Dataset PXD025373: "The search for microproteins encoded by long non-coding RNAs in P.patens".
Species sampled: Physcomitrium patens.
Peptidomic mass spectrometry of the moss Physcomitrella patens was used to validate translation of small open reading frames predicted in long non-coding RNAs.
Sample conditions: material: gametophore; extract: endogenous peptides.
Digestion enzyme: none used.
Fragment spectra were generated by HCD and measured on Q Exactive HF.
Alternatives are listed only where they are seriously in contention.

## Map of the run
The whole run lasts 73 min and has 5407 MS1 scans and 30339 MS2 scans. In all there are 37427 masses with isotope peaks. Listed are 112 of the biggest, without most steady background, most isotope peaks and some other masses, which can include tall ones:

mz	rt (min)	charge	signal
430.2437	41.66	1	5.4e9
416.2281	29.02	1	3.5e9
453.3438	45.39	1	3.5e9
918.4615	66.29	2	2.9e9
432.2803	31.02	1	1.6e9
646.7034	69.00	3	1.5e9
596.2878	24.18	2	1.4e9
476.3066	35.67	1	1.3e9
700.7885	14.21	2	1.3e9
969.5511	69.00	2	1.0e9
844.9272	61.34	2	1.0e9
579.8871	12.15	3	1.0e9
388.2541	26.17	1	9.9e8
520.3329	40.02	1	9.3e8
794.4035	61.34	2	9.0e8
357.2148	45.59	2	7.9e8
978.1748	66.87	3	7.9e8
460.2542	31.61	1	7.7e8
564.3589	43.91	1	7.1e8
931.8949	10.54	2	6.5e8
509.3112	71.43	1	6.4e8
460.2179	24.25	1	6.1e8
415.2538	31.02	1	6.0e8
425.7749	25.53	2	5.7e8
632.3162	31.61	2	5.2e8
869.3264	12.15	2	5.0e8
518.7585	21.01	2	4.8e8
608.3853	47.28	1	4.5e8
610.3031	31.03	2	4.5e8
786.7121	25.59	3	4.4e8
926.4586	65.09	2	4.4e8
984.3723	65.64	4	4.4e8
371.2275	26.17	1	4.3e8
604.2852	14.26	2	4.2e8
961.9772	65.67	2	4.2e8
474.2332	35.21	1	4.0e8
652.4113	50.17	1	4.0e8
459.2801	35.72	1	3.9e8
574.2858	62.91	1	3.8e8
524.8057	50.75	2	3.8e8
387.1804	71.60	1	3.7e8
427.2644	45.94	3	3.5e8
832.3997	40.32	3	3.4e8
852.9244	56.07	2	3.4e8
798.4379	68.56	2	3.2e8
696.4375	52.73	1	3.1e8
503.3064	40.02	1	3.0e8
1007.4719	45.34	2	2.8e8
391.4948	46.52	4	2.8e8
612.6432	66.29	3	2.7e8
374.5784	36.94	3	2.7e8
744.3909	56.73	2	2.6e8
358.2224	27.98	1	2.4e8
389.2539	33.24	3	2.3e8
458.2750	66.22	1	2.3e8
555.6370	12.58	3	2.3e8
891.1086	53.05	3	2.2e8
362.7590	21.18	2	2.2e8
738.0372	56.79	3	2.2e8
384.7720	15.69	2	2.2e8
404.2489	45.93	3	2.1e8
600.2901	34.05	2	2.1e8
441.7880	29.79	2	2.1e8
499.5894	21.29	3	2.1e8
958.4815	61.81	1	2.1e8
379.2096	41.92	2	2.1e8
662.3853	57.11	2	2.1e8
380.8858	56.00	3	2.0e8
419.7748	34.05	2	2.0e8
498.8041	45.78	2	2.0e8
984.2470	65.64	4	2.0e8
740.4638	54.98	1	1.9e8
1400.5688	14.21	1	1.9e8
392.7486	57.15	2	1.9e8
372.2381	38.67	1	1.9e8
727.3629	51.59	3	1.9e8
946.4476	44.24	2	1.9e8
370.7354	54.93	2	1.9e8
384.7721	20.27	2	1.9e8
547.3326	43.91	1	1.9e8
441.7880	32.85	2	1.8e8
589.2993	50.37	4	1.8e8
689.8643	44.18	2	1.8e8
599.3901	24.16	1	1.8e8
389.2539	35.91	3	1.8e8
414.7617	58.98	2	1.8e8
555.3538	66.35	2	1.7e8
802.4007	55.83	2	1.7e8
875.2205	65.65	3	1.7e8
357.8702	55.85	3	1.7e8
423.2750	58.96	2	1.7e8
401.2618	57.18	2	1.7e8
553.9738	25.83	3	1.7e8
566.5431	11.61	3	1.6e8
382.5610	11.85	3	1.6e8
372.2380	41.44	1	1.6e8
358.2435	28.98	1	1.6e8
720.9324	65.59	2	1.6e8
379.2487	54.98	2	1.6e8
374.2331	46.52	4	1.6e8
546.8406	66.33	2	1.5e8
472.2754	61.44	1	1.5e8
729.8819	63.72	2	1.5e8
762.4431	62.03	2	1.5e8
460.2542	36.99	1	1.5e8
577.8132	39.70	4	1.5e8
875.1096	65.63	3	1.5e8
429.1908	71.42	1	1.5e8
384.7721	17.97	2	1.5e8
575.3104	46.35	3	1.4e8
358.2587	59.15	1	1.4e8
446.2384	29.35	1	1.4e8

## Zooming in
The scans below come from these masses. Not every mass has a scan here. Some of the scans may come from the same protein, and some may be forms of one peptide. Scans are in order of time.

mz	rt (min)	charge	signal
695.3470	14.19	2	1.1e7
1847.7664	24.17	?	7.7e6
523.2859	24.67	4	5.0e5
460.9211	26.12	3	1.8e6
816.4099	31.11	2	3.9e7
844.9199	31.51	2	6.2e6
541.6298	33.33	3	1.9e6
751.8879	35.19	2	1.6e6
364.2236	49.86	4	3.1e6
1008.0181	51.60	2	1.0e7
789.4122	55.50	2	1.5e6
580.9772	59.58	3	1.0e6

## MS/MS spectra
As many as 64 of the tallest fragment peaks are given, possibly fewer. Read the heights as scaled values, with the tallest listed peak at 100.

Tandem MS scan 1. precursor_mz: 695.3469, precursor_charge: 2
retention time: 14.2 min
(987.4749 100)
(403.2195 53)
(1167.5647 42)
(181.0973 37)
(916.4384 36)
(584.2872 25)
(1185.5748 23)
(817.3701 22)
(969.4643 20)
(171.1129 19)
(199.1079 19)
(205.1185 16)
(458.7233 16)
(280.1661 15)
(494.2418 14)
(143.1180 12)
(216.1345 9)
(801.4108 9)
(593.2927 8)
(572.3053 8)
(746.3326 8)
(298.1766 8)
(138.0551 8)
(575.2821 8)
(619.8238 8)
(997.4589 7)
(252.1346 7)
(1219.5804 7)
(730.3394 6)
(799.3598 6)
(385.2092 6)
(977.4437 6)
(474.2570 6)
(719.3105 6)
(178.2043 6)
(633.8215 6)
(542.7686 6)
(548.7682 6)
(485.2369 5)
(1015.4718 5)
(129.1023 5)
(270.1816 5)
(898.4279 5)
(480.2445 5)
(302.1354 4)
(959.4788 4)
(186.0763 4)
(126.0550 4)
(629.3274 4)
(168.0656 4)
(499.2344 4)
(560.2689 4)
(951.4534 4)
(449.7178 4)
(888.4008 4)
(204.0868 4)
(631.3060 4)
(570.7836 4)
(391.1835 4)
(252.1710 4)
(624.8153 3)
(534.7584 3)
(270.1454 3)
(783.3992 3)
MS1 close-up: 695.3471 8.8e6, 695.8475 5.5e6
Labelled peaks:
143.1180  a_2+
171.1129  b_2+
181.0973  internal PT-H2O
199.1079  internal PT
205.1185  y_2+
216.1345  internal SK
252.1346  internal APT-H2O
270.1454  internal APT
280.1661  internal PTV-H2O
298.1766  internal PTV
385.2092  y_4-H2O+
403.2195  y_4+
449.7178  b_10-H2O++
458.7233  b_10++
474.2570  y_5+
485.2369  b_11-H2O++
494.2418  b_11++
542.7686  b_12++
572.3053  b_6+
584.2872  b_13-H2O++
593.2927  b_13++
629.3274  b_7+
633.8215  b_14-H2O++
783.3992  b_9-H2O+
801.4108  b_9+
898.4279  b_10-H2O+
916.4384  b_10+
959.4788  a_11+
969.4643  b_11-H2O+
987.4749  b_11+
1167.5647  b_13-H2O+
1185.5748  b_13+
1219.5804  y_13+
ID: AVSKGEGTADAPTVS
Probability correct: 0.99
Other possibilities: n/a

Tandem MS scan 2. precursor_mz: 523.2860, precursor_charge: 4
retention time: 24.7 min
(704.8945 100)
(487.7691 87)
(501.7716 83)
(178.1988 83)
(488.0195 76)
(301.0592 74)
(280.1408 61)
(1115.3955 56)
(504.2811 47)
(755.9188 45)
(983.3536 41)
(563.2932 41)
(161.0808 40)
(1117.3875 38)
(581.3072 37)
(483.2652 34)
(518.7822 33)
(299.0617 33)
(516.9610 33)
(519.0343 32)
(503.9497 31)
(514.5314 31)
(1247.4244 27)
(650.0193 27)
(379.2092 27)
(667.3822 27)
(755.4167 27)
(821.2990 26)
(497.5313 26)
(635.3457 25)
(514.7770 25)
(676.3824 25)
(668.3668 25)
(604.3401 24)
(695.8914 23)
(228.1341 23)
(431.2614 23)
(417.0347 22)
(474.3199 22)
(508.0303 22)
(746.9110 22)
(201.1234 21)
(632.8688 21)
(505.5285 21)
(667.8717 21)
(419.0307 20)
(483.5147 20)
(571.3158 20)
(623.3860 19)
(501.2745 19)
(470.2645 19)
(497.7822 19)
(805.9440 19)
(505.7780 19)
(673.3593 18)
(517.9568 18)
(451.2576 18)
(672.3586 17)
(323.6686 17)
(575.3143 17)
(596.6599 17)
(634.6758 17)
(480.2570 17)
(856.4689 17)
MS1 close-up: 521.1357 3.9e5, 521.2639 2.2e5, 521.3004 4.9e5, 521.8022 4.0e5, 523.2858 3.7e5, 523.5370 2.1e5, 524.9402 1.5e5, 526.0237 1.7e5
Labelled peaks:
280.1408  b_3+
379.2092  b_4+
431.2614  y_4+
451.2576  y_12+++
470.2645  y_13+++
480.2570  b_5+
487.7691  y_18++++
488.0195  y_18++++ M+1
503.9497  y_14+++
504.2811  y_14+++ M+1
505.5285  y_19++++
505.7780  y_19++++ M+1
518.7822  p-H2O++++
519.0343  p-NH3++++
563.2932  b_6-H2O+
571.3158  y_16+++
581.3072  b_6+
596.6599  b_17+++
604.3401  y_17+++
632.8688  y_11++
634.6758  b_18+++
650.0193  y_18+++
667.3822  y_12-H2O++
667.8717  y_12-NH3++
676.3824  y_12++
695.8914  y_13-H2O++
704.8945  y_13++
746.9110  y_14-NH3++
755.4167  y_14++
755.9188  y_14++ M+1
805.9440  y_15++
856.4689  y_16++
ID: AAHVTTTGSSKKTEFLKNLG
Probability correct: 0.99
Other possibilities: n/a

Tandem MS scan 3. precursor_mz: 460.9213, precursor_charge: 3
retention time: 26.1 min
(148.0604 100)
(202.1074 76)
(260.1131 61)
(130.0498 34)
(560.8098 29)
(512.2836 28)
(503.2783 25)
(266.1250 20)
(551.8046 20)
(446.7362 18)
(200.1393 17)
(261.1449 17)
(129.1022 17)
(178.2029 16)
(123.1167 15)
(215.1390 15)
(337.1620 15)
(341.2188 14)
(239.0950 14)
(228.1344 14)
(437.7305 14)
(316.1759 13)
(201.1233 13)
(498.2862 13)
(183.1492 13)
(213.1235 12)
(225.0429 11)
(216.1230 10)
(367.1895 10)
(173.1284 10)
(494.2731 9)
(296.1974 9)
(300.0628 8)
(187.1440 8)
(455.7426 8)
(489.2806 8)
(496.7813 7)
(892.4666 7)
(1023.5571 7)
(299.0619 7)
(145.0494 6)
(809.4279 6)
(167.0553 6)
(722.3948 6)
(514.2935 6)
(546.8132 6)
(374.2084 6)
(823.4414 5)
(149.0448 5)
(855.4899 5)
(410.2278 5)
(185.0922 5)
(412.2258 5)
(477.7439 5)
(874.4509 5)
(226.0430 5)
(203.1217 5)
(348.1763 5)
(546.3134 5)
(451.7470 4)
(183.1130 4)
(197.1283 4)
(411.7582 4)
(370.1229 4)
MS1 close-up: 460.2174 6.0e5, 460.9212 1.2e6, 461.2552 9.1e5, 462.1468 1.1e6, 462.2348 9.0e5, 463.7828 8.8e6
Labelled peaks:
130.0498  y_1-H2O+
148.0604  y_1+
261.1449  y_2+
266.1250  b_3+
337.1620  b_4+
412.2258  b_9++
503.2783  b_11-H2O++
512.2836  b_11++
551.8046  b_12-H2O++
560.8098  b_12++
722.3948  b_8+
823.4414  b_9+
1023.5571  b_11+
ID: AGHATGKVTISPIE
Probability correct: 0.99
Other possibilities: n/a

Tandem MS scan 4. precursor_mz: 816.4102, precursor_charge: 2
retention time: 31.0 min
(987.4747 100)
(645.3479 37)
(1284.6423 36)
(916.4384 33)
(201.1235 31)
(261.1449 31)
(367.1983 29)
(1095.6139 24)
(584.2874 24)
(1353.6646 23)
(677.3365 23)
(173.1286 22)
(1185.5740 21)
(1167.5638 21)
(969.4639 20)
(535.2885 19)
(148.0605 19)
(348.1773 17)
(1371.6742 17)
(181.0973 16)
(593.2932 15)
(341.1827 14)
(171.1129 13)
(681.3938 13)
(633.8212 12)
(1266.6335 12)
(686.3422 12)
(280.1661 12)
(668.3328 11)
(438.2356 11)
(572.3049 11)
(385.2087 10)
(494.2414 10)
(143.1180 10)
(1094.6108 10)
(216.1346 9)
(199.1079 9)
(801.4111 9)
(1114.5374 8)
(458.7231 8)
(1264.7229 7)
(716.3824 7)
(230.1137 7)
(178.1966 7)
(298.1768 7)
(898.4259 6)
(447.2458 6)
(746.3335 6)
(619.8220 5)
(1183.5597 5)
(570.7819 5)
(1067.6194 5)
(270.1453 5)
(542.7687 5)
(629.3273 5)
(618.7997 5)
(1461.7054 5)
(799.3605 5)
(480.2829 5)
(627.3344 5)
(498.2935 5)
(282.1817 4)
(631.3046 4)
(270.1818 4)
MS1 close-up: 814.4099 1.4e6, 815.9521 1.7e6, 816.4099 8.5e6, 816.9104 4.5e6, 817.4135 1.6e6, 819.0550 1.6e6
Relative to scan 1, the neutral mass is about 242.13 Da heavier. The peaks in common include scan 1's b_9+, b_10+, b_10++, b_11+, b_11++, b_12++, b_13+ and b_13++. Shifted by that mass: that scan's y_2+ to 447.2458 (y_4+ here), y_4+ to 645.3479 (y_6+ here), y_5+ to 716.3824 (y_7+ here), y_13+ to 1461.7054 (y_15+ here).
Labelled peaks:
143.1180  a_2+
148.0605  y_1+
171.1129  b_2+
173.1286  internal TV-CO
181.0973  internal PT-H2O
199.1079  internal PT
201.1235  internal TV
216.1346  internal SK
230.1137  internal GTA
261.1449  y_2+
270.1453  internal APT
280.1661  internal PTV-H2O
298.1768  internal PTV
348.1773  y_3+
385.2087  internal PTVS
447.2458  y_4+
458.7231  b_10++
494.2414  b_11++
498.2935  internal PTVSL
542.7687  b_12++
572.3049  b_6+
584.2874  b_13-H2O++
593.2932  b_13++
627.3344  y_6-H2O+
629.3273  b_7+
633.8212  b_14-H2O++
645.3479  y_6+
677.3365  b_15-H2O++
686.3422  b_15++
716.3824  y_7+
801.4111  b_9+
898.4259  b_10-H2O+
916.4384  b_10+
969.4639  b_11-H2O+
987.4747  b_11+
1167.5638  b_13-H2O+
1185.5740  b_13+
1266.6335  b_14-H2O+
1284.6423  b_14+
1353.6646  b_15-H2O+
1371.6742  b_15+
1461.7054  y_15+
ID: AVSKGEGTADAPTVSLE
Probability correct: 0.99
Other possibilities: n/a

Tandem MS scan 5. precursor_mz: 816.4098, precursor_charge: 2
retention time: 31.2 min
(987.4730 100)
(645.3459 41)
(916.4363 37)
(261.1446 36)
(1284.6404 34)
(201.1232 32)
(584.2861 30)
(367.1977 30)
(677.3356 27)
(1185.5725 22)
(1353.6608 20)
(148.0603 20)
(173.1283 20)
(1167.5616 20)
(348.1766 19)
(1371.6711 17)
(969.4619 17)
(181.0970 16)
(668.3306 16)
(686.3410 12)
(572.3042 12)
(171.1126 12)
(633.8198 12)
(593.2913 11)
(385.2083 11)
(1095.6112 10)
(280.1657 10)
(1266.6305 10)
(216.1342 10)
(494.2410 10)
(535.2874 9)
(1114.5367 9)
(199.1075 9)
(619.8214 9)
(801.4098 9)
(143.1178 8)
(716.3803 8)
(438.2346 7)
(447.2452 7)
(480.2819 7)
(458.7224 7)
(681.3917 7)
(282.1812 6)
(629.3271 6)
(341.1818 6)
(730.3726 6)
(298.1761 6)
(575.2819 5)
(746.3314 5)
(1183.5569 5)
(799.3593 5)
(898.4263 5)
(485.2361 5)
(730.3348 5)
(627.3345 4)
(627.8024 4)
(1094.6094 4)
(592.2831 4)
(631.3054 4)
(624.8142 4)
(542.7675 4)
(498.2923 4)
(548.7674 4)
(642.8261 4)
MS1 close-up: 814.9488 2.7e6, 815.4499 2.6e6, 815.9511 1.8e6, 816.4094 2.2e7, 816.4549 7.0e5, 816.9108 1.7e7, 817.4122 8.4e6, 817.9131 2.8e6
The same precursor as scan 4 and at about the same time. The peaks in common include that scan's b_15+, b_15++, y_1+, y_2+, y_3+, y_4+, y_6+ and y_7+.
Labelled peaks:
143.1178  a_2+
148.0603  y_1+
171.1126  b_2+
173.1283  internal TV-CO
181.0970  internal PT-H2O
199.1075  internal PT
201.1232  internal TV
216.1342  internal SK
261.1446  y_2+
280.1657  internal PTV-H2O
298.1761  internal PTV
348.1766  y_3+
385.2083  internal PTVS
447.2452  y_4+
458.7224  b_10++
485.2361  b_11-H2O++
494.2410  b_11++
498.2923  internal PTVSL
542.7675  b_12++
572.3042  b_6+
584.2861  b_13-H2O++
593.2913  b_13++
627.3345  y_6-H2O+
629.3271  b_7+
633.8198  b_14-H2O++
642.8261  b_14++
645.3459  y_6+
677.3356  b_15-H2O++
686.3410  b_15++
716.3803  y_7+
730.3726  b_8+
801.4098  b_9+
898.4263  b_10-H2O+
916.4363  b_10+
969.4619  b_11-H2O+
987.4730  b_11+
1167.5616  b_13-H2O+
1185.5725  b_13+
1266.6305  b_14-H2O+
1284.6404  b_14+
1353.6608  b_15-H2O+
1371.6711  b_15+
ID: AVSKGEGTADAPTVSLE
Probability correct: 0.99
Other possibilities: n/a

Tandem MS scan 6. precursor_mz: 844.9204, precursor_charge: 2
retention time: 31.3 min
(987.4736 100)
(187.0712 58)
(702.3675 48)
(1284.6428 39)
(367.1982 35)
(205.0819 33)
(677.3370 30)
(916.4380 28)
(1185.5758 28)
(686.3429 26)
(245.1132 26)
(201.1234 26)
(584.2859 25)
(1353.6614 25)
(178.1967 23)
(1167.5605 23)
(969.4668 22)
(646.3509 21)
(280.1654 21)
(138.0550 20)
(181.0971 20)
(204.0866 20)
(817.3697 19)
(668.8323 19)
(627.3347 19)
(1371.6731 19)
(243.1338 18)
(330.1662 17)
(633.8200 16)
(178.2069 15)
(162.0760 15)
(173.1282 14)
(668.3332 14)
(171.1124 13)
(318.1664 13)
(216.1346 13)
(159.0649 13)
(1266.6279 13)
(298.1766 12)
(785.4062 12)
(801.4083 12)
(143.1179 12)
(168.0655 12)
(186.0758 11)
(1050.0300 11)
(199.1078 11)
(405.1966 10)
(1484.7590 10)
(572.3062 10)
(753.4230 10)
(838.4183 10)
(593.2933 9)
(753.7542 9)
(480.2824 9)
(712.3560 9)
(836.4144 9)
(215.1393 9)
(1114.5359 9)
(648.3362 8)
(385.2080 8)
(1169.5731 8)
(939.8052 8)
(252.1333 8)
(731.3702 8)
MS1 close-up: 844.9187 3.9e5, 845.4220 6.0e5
Compared with scan 4, this peptide measures about 57.02 Da heavier. The peaks in common include that scan's b_9+, b_10+, b_11+, b_13+, b_13++, b_14+, b_15+ and b_15++. Shifted by that mass: scan 4's y_1+ to 205.0819 (y_2+ here), y_2+ to 318.1664 (y_3+ here), y_3+ to 405.1966 (y_4+ here), y_6+ to 702.3675 (y_7+ here).
Labelled peaks:
143.1179  a_2+
171.1124  b_2+
173.1282  internal TV-CO
181.0971  internal PT-H2O
187.0712  y_2-H2O+
199.1078  internal PT
201.1234  internal TV
205.0819  y_2+
215.1393  internal LE-CO
216.1346  internal SK
243.1338  internal LE
280.1654  internal PTV-H2O
298.1766  internal PTV
318.1664  y_3+
330.1662  internal SLE
385.2080  internal PTVS
405.1966  y_4+
572.3062  b_6+
584.2859  b_13-H2O++
593.2933  b_13++
627.3347  internal PTVSLE
633.8200  b_14-H2O++
677.3370  b_15-H2O++
686.3429  b_15++
702.3675  y_7+
712.3560  b_8-H2O+
801.4083  b_9+
836.4144  p-NH3++
916.4380  b_10+
969.4668  b_11-H2O+
987.4736  b_11+
1167.5605  b_13-H2O+
1185.5758  b_13+
1266.6279  b_14-H2O+
1284.6428  b_14+
1353.6614  b_15-H2O+
1371.6731  b_15+
1484.7590  b_16+
ID: AVSKGEGTADAPTVSLEG
Probability correct: 0.99
Other possibilities: n/a

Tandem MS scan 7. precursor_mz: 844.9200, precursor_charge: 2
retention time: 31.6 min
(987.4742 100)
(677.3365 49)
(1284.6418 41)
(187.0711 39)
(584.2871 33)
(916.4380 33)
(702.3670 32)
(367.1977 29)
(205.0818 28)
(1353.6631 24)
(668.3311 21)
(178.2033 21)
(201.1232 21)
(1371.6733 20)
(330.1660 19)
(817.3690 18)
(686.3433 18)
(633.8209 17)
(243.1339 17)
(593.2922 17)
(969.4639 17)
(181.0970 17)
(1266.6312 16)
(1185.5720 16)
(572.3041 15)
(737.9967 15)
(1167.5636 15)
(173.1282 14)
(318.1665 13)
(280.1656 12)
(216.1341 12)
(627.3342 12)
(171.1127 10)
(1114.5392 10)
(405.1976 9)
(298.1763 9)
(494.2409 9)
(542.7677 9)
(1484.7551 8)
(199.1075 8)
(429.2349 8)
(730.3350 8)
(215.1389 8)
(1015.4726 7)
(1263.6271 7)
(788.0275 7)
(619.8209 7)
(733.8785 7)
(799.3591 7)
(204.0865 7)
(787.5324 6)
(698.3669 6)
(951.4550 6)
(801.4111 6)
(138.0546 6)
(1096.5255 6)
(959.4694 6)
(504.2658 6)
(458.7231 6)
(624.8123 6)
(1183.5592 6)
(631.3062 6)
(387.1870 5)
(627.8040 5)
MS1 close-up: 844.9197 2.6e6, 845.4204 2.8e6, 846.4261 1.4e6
Same precursor as scan 6 and at about the same time. The peaks in common include that scan's b_14+, b_15+, b_15++, b_16+, y_2+, y_3+, y_4+ and y_7+.
Labelled peaks:
171.1127  b_2+
173.1282  internal TV-CO
181.0970  internal PT-H2O
187.0711  y_2-H2O+
199.1075  internal PT
201.1232  internal TV
205.0818  y_2+
215.1389  internal LE-CO
216.1341  internal SK
243.1339  internal LE
280.1656  internal PTV-H2O
298.1763  internal PTV
318.1665  y_3+
330.1660  internal SLE
387.1870  y_4-H2O+
405.1976  y_4+
429.2349  internal VSLE
458.7231  b_10++
494.2409  b_11++
504.2658  y_5+
542.7677  b_12++
572.3041  b_6+
584.2871  b_13-H2O++
593.2922  b_13++
627.3342  internal PTVSLE
633.8209  b_14-H2O++
677.3365  b_15-H2O++
686.3433  b_15++
702.3670  y_7+
733.8785  b_16-H2O++
801.4111  b_9+
916.4380  b_10+
959.4694  y_10+
969.4639  b_11-H2O+
987.4742  b_11+
1167.5636  b_13-H2O+
1185.5720  b_13+
1266.6312  b_14-H2O+
1284.6418  b_14+
1353.6631  b_15-H2O+
1371.6733  b_15+
1484.7551  b_16+
ID: AVSKGEGTADAPTVSLEG
Probability correct: 0.99
Other possibilities: n/a

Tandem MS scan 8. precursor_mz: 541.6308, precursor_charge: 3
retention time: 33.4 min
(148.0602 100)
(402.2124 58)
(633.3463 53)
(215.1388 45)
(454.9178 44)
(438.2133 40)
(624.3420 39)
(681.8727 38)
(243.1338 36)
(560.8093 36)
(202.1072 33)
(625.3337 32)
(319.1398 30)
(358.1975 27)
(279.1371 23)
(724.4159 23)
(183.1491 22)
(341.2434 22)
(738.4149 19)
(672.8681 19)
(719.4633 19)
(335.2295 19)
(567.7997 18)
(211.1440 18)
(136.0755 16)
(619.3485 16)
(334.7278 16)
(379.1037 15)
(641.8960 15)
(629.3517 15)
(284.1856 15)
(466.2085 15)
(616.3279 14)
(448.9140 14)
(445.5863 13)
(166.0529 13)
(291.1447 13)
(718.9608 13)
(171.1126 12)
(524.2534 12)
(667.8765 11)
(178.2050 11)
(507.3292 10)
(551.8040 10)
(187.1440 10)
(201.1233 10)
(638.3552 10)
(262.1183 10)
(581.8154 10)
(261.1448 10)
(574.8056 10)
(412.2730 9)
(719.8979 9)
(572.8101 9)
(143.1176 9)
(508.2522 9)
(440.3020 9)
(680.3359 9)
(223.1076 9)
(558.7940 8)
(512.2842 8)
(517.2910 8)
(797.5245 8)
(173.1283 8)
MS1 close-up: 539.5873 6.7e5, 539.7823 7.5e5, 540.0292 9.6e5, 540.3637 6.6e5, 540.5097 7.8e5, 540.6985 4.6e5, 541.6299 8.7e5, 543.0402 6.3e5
Relative to scan 3, this peptide measures about 242.13 Da heavier. Recurring here: scan 3's y_1+ and y_2+. Moved by the same mass, divided by the ion's charge: that scan's b_3+ to 508.2522 (b_5+ here), b_11++ to 633.3463 (b_13++ here), b_12++ to 681.8727 (b_14++ here).
Labelled peaks:
148.0602  y_1+
215.1388  a_2+
243.1338  b_2+
261.1448  y_2+
358.1975  y_3+
508.2522  b_5+
624.3420  b_13-H2O++
633.3463  b_13++
672.8681  b_14-H2O++
680.3359  b_7+
681.8727  b_14++
738.4149  b_15++
ID: LEAGHATGKVTISPIE
Probability correct: 0.90
Other possibilities: n/a

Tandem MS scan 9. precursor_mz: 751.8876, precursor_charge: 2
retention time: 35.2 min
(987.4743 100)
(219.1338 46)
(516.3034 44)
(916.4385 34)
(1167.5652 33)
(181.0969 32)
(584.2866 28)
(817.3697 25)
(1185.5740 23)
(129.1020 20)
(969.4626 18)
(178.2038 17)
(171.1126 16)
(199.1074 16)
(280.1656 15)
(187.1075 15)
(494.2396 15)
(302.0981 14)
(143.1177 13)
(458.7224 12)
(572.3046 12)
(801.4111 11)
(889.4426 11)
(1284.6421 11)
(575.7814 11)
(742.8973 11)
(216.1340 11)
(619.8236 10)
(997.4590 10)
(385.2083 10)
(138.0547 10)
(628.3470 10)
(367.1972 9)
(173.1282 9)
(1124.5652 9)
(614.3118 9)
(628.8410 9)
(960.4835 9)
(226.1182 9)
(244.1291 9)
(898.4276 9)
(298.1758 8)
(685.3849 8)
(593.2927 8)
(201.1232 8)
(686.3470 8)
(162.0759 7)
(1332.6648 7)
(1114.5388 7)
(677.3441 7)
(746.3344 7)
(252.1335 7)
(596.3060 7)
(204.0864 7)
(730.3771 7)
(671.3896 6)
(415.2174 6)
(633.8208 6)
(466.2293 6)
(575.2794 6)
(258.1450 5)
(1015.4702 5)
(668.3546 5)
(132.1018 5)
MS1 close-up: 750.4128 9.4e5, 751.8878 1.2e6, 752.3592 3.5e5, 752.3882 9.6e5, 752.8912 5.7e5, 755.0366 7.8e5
Relative to scan 1, the neutral mass is about 113.08 Da heavier. Recurring here: scan 1's b_6+, b_9+, b_10+, b_10++, b_11+, b_11++, b_13+ and b_13++. Moved by the same mass: that scan's y_4+ to 516.3034 (y_5+ here), y_13+ to 1332.6648 (y_14+ here).
Labelled peaks:
132.1018  y_1+
143.1177  a_2+
171.1126  b_2+
181.0969  internal PT-H2O
187.1075  internal VS
199.1074  internal PT
201.1232  y_2-H2O+
216.1340  internal SK
219.1338  y_2+
258.1450  b_3+
280.1656  internal PTV-H2O
298.1758  internal PTV
385.2083  internal PTVS
458.7224  b_10++
494.2396  b_11++
516.3034  y_5+
572.3046  b_6+
584.2866  b_13-H2O++
593.2927  b_13++
614.3118  y_13-H2O++
633.8208  b_14-H2O++
686.3470  b_15++
730.3771  b_8+
801.4111  b_9+
898.4276  b_10-H2O+
916.4385  b_10+
969.4626  b_11-H2O+
987.4743  b_11+
1167.5652  b_13-H2O+
1185.5740  b_13+
1284.6421  b_14+
1332.6648  y_14+
ID: AVSKGEGTADAPTVSL
Probability correct: 0.99
Other possibilities: n/a

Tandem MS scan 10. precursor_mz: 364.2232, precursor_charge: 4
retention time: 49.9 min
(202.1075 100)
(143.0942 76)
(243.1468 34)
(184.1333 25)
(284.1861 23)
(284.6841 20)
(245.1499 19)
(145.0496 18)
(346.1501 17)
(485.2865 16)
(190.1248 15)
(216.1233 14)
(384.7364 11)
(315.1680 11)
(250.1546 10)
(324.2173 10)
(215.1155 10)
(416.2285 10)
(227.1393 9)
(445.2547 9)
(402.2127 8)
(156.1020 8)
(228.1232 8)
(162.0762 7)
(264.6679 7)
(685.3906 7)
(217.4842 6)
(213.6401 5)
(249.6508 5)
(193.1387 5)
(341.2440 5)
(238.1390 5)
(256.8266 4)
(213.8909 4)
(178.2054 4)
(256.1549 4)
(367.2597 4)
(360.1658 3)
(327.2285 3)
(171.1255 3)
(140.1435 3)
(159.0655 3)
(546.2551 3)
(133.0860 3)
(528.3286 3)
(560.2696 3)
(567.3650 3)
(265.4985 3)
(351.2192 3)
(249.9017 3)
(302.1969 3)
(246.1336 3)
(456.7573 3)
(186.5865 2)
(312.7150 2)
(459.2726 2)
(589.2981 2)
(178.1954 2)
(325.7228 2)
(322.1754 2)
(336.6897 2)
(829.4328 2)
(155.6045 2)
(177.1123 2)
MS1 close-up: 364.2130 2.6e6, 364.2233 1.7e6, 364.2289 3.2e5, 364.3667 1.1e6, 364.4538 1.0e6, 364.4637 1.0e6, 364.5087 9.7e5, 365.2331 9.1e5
Labelled peaks: none
ID: unknown

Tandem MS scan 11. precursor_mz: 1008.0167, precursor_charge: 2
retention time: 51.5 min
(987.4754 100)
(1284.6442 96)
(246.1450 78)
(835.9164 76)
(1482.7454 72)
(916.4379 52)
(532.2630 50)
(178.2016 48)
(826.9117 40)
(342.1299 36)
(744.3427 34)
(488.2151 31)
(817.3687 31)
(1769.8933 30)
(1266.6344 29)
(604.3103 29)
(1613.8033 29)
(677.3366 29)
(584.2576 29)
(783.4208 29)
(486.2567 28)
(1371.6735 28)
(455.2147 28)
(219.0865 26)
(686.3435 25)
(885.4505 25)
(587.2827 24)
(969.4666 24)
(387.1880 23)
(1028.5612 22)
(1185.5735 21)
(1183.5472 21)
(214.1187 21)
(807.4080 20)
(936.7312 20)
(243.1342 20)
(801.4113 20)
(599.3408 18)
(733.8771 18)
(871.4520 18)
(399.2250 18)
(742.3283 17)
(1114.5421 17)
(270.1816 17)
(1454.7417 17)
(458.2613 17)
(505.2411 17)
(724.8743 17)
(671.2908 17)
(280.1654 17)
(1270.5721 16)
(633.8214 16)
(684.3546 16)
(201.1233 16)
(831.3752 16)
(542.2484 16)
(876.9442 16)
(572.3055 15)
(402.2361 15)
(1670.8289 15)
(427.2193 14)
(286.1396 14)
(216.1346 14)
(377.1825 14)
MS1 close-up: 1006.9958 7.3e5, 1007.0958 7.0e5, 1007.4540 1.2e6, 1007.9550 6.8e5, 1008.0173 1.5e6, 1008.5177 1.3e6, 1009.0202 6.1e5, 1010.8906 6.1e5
Compared with scan 6, the neutral mass is about 326.19 Da heavier. Recurring here: that scan's b_6+, b_9+, b_10+, b_11+, b_13+, b_14+, b_15+ and b_15++. Shifted by that mass: scan 6's y_7+ to 1028.5612 (y_10+ here).
Labelled peaks:
201.1233  internal TV
216.1346  internal SK
243.1342  internal LE
246.1450  y_2+
270.1816  internal GVI
286.1396  internal EGV
387.1880  internal SLEG
399.2250  internal LEGV
402.2361  y_4+
572.3055  b_6+
633.8214  b_14-H2O++
677.3366  b_15-H2O++
686.3435  b_15++
733.8771  b_16-H2O++
801.4113  b_9+
807.4080  b_17++
826.9117  b_18-H2O++
835.9164  b_18++
876.9442  b_19-NH3++
885.4505  b_19++
916.4379  b_10+
969.4666  b_11-H2O+
987.4754  b_11+
1028.5612  y_10+
1185.5735  b_13+
1266.6344  b_14-H2O+
1284.6442  b_14+
1371.6735  b_15+
1613.8033  b_17+
1670.8289  b_18+
1769.8933  b_19+
ID: AVSKGEGTADAPTVSLEGVIN
Probability correct: 0.99
Other possibilities: n/a

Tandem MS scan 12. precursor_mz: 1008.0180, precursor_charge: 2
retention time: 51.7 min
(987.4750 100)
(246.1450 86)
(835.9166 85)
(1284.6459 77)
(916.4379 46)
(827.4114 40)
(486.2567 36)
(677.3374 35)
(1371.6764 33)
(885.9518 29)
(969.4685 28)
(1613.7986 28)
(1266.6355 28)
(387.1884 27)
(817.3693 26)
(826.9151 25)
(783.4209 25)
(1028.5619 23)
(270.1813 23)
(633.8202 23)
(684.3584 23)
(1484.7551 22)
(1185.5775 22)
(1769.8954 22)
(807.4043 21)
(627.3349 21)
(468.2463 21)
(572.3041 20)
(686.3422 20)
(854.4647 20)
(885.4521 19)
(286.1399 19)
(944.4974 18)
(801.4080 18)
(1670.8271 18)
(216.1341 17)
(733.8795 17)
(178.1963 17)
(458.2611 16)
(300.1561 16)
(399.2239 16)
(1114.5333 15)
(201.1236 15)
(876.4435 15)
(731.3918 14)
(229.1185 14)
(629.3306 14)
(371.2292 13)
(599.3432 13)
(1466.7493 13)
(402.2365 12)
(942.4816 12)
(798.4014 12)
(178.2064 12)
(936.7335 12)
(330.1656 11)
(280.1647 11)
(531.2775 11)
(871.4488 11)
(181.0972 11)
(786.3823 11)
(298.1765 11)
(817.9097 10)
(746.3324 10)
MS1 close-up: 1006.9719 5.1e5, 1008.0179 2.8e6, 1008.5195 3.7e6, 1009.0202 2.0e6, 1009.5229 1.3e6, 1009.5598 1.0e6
The same precursor as scan 11 and at about the same time. Recurring here: scan 11's b_17++, b_18+, b_18++, b_19+, b_19++, y_2+, y_4+ and y_10+.
Labelled peaks:
201.1236  internal TV
216.1341  internal SK
229.1185  y_2-NH3+
246.1450  y_2+
270.1813  internal GVI
280.1647  internal PTV-H2O
286.1399  internal EGV
298.1765  internal PTV
300.1561  internal LEG
330.1656  internal SLE
387.1884  internal SLEG
399.2239  internal LEGV
402.2365  y_4+
531.2775  y_5+
572.3041  b_6+
627.3349  y_6-NH3+
629.3306  b_7+
633.8202  b_14-H2O++
677.3374  b_15-H2O++
686.3422  b_15++
731.3918  y_7+
733.8795  b_16-H2O++
798.4014  b_17-H2O++
801.4080  b_9+
807.4043  b_17++
826.9151  b_18-H2O++
827.4114  b_18-H2O++ M+1
835.9166  b_18++
876.4435  b_19-H2O++
885.4521  b_19++
885.9518  b_19++ M+1
916.4379  b_10+
969.4685  b_11-H2O+
987.4750  b_11+
1028.5619  y_10+
1185.5775  b_13+
1266.6355  b_14-H2O+
1284.6459  b_14+
1371.6764  b_15+
1466.7493  b_16-H2O+
1484.7551  b_16+
1613.7986  b_17+
1670.8271  b_18+
1769.8954  b_19+
ID: AVSKGEGTADAPTVSLEGVIN
Probability correct: 0.99
Other possibilities: n/a

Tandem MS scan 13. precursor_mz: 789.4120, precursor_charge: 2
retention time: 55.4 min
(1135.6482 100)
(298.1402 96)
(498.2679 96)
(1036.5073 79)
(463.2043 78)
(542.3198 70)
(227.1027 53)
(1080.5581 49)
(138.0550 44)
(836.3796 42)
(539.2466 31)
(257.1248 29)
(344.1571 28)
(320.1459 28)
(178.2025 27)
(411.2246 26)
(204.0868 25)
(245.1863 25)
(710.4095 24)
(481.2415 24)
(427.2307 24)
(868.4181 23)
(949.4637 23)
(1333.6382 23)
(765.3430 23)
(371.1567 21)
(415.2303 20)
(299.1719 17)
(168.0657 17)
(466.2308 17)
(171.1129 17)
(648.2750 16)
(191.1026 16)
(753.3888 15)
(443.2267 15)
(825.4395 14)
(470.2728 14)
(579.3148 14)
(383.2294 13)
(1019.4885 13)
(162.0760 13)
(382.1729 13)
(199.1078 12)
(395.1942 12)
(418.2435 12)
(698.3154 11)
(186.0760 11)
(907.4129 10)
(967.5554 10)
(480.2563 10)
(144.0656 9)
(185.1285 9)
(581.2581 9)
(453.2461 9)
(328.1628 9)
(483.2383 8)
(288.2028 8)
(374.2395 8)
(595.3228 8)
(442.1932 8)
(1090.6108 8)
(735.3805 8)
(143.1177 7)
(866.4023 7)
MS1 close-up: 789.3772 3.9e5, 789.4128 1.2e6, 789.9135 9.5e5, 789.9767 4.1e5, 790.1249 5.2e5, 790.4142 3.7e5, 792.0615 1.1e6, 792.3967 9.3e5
Labelled peaks:
143.1177  a_2+
171.1129  b_2+
245.1863  y_2+
298.1402  internal APE
299.1719  b_3+
328.1628  internal QQA
371.1567  internal PSAD
395.1942  internal PAPE
411.2246  internal PEAL
427.2307  b_4+
466.2308  internal PAPEA
470.2728  a_5+
480.2563  b_5-H2O+
481.2415  b_5-NH3+
498.2679  b_5+
539.2466  internal PSADPA
542.3198  y_5+
579.3148  internal PAPEAL
595.3228  b_6+
710.4095  y_7+
735.3805  b_8-H2O+
753.3888  b_8+
825.4395  y_8+
868.4181  b_9+
1019.4885  b_11-NH3+
1036.5073  b_11+
1080.5581  y_11+
1333.6382  b_14+
ID: AVQQAPSADPAPEALL
Probability correct: 0.99
Other possibilities: n/a

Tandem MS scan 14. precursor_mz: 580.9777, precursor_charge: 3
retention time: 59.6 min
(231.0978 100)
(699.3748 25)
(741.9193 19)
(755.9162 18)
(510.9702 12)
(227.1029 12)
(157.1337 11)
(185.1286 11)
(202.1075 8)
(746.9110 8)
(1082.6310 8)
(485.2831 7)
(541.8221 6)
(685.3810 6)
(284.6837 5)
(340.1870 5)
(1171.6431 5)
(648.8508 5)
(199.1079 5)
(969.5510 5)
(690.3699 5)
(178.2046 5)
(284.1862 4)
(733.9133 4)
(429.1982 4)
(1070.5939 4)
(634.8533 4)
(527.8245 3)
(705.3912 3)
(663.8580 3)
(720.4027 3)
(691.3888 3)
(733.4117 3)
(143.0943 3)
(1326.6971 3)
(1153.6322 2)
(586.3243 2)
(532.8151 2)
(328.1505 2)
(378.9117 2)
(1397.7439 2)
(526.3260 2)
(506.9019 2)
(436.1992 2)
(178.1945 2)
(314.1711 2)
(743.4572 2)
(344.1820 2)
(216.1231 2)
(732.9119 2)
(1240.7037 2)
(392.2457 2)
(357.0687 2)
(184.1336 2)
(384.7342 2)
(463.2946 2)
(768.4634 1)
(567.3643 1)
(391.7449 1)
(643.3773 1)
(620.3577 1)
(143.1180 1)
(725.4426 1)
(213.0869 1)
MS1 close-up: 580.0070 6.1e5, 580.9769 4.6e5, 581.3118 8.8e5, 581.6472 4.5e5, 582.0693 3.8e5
Labelled peaks:
157.1337  a_2+
185.1286  b_2+
199.1079  internal TP
213.0869  y_2-H2O+
227.1029  internal PE
231.0978  y_2+
314.1711  b_3+
328.1505  internal TPE
340.1870  internal PEI
344.1820  y_3+
429.1982  b_4+
586.3243  b_10++
634.8533  b_11++
690.3699  b_12-H2O++
699.3748  b_12++
743.4572  internal PRKFLT
746.9110  b_13-H2O++
755.9162  b_13++
1070.5939  b_9+
1153.6322  b_10-H2O+
1171.6431  b_10+
1397.7439  b_12+
ID: ALEDPRKFLTPEIPD
Probability correct: 0.98
Other possibilities: n/a

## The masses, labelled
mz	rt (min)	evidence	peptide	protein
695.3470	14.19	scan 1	AVSKGEGTADAPTVS	Chlorophyll a-b binding protein, chloroplastic (A0A2K1KKR9)
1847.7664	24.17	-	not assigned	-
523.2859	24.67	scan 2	AAHVTTTGSSKKTEFLKNLG	Enoyl reductase (ER) domain-containing protein (A0A7I4DHT4)
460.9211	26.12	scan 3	AGHATGKVTISPIE	Enoyl reductase (ER) domain-containing protein (A0A7I4DHT4)
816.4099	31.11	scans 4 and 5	AVSKGEGTADAPTVSLE	Chlorophyll a-b binding protein, chloroplastic (A0A2K1KKR9)
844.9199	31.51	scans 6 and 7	AVSKGEGTADAPTVSLEG	Chlorophyll a-b binding protein, chloroplastic (A0A2K1KKR9)
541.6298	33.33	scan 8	LEAGHATGKVTISPIE	Enoyl reductase (ER) domain-containing protein (A0A7I4DHT4)
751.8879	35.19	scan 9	AVSKGEGTADAPTVSL	Chlorophyll a-b binding protein, chloroplastic (A0A2K1KKR9)
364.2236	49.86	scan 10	not assigned	-
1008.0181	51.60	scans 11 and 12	AVSKGEGTADAPTVSLEGVIN	Chlorophyll a-b binding protein, chloroplastic (A0A2K1KKR9)
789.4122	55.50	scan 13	AVQQAPSADPAPEALL	Chlorophyll a-b binding protein, chloroplastic (A0A2K1KKR9)
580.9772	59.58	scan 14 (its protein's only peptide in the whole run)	ALEDPRKFLTPEIPD	ATP-dependent Clp protease proteolytic subunit (A0A2K1KLA7) (rests on one peptide)

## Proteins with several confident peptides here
- Scans 1, 4, 5, 6, 7, 9, 11, 12 and 13: 6 peptides of Chlorophyll a-b binding protein, chloroplastic (LOC112282490, A0A2K1KKR9). These scans cover residues 39-75 of its 311 residues.
- Scans 2, 3 and 8: 3 peptides of Enoyl reductase (ER) domain-containing protein (LOC112279286, A0A7I4DHT4). These scans cover residues 325-344 and 442-457 of its 457 residues.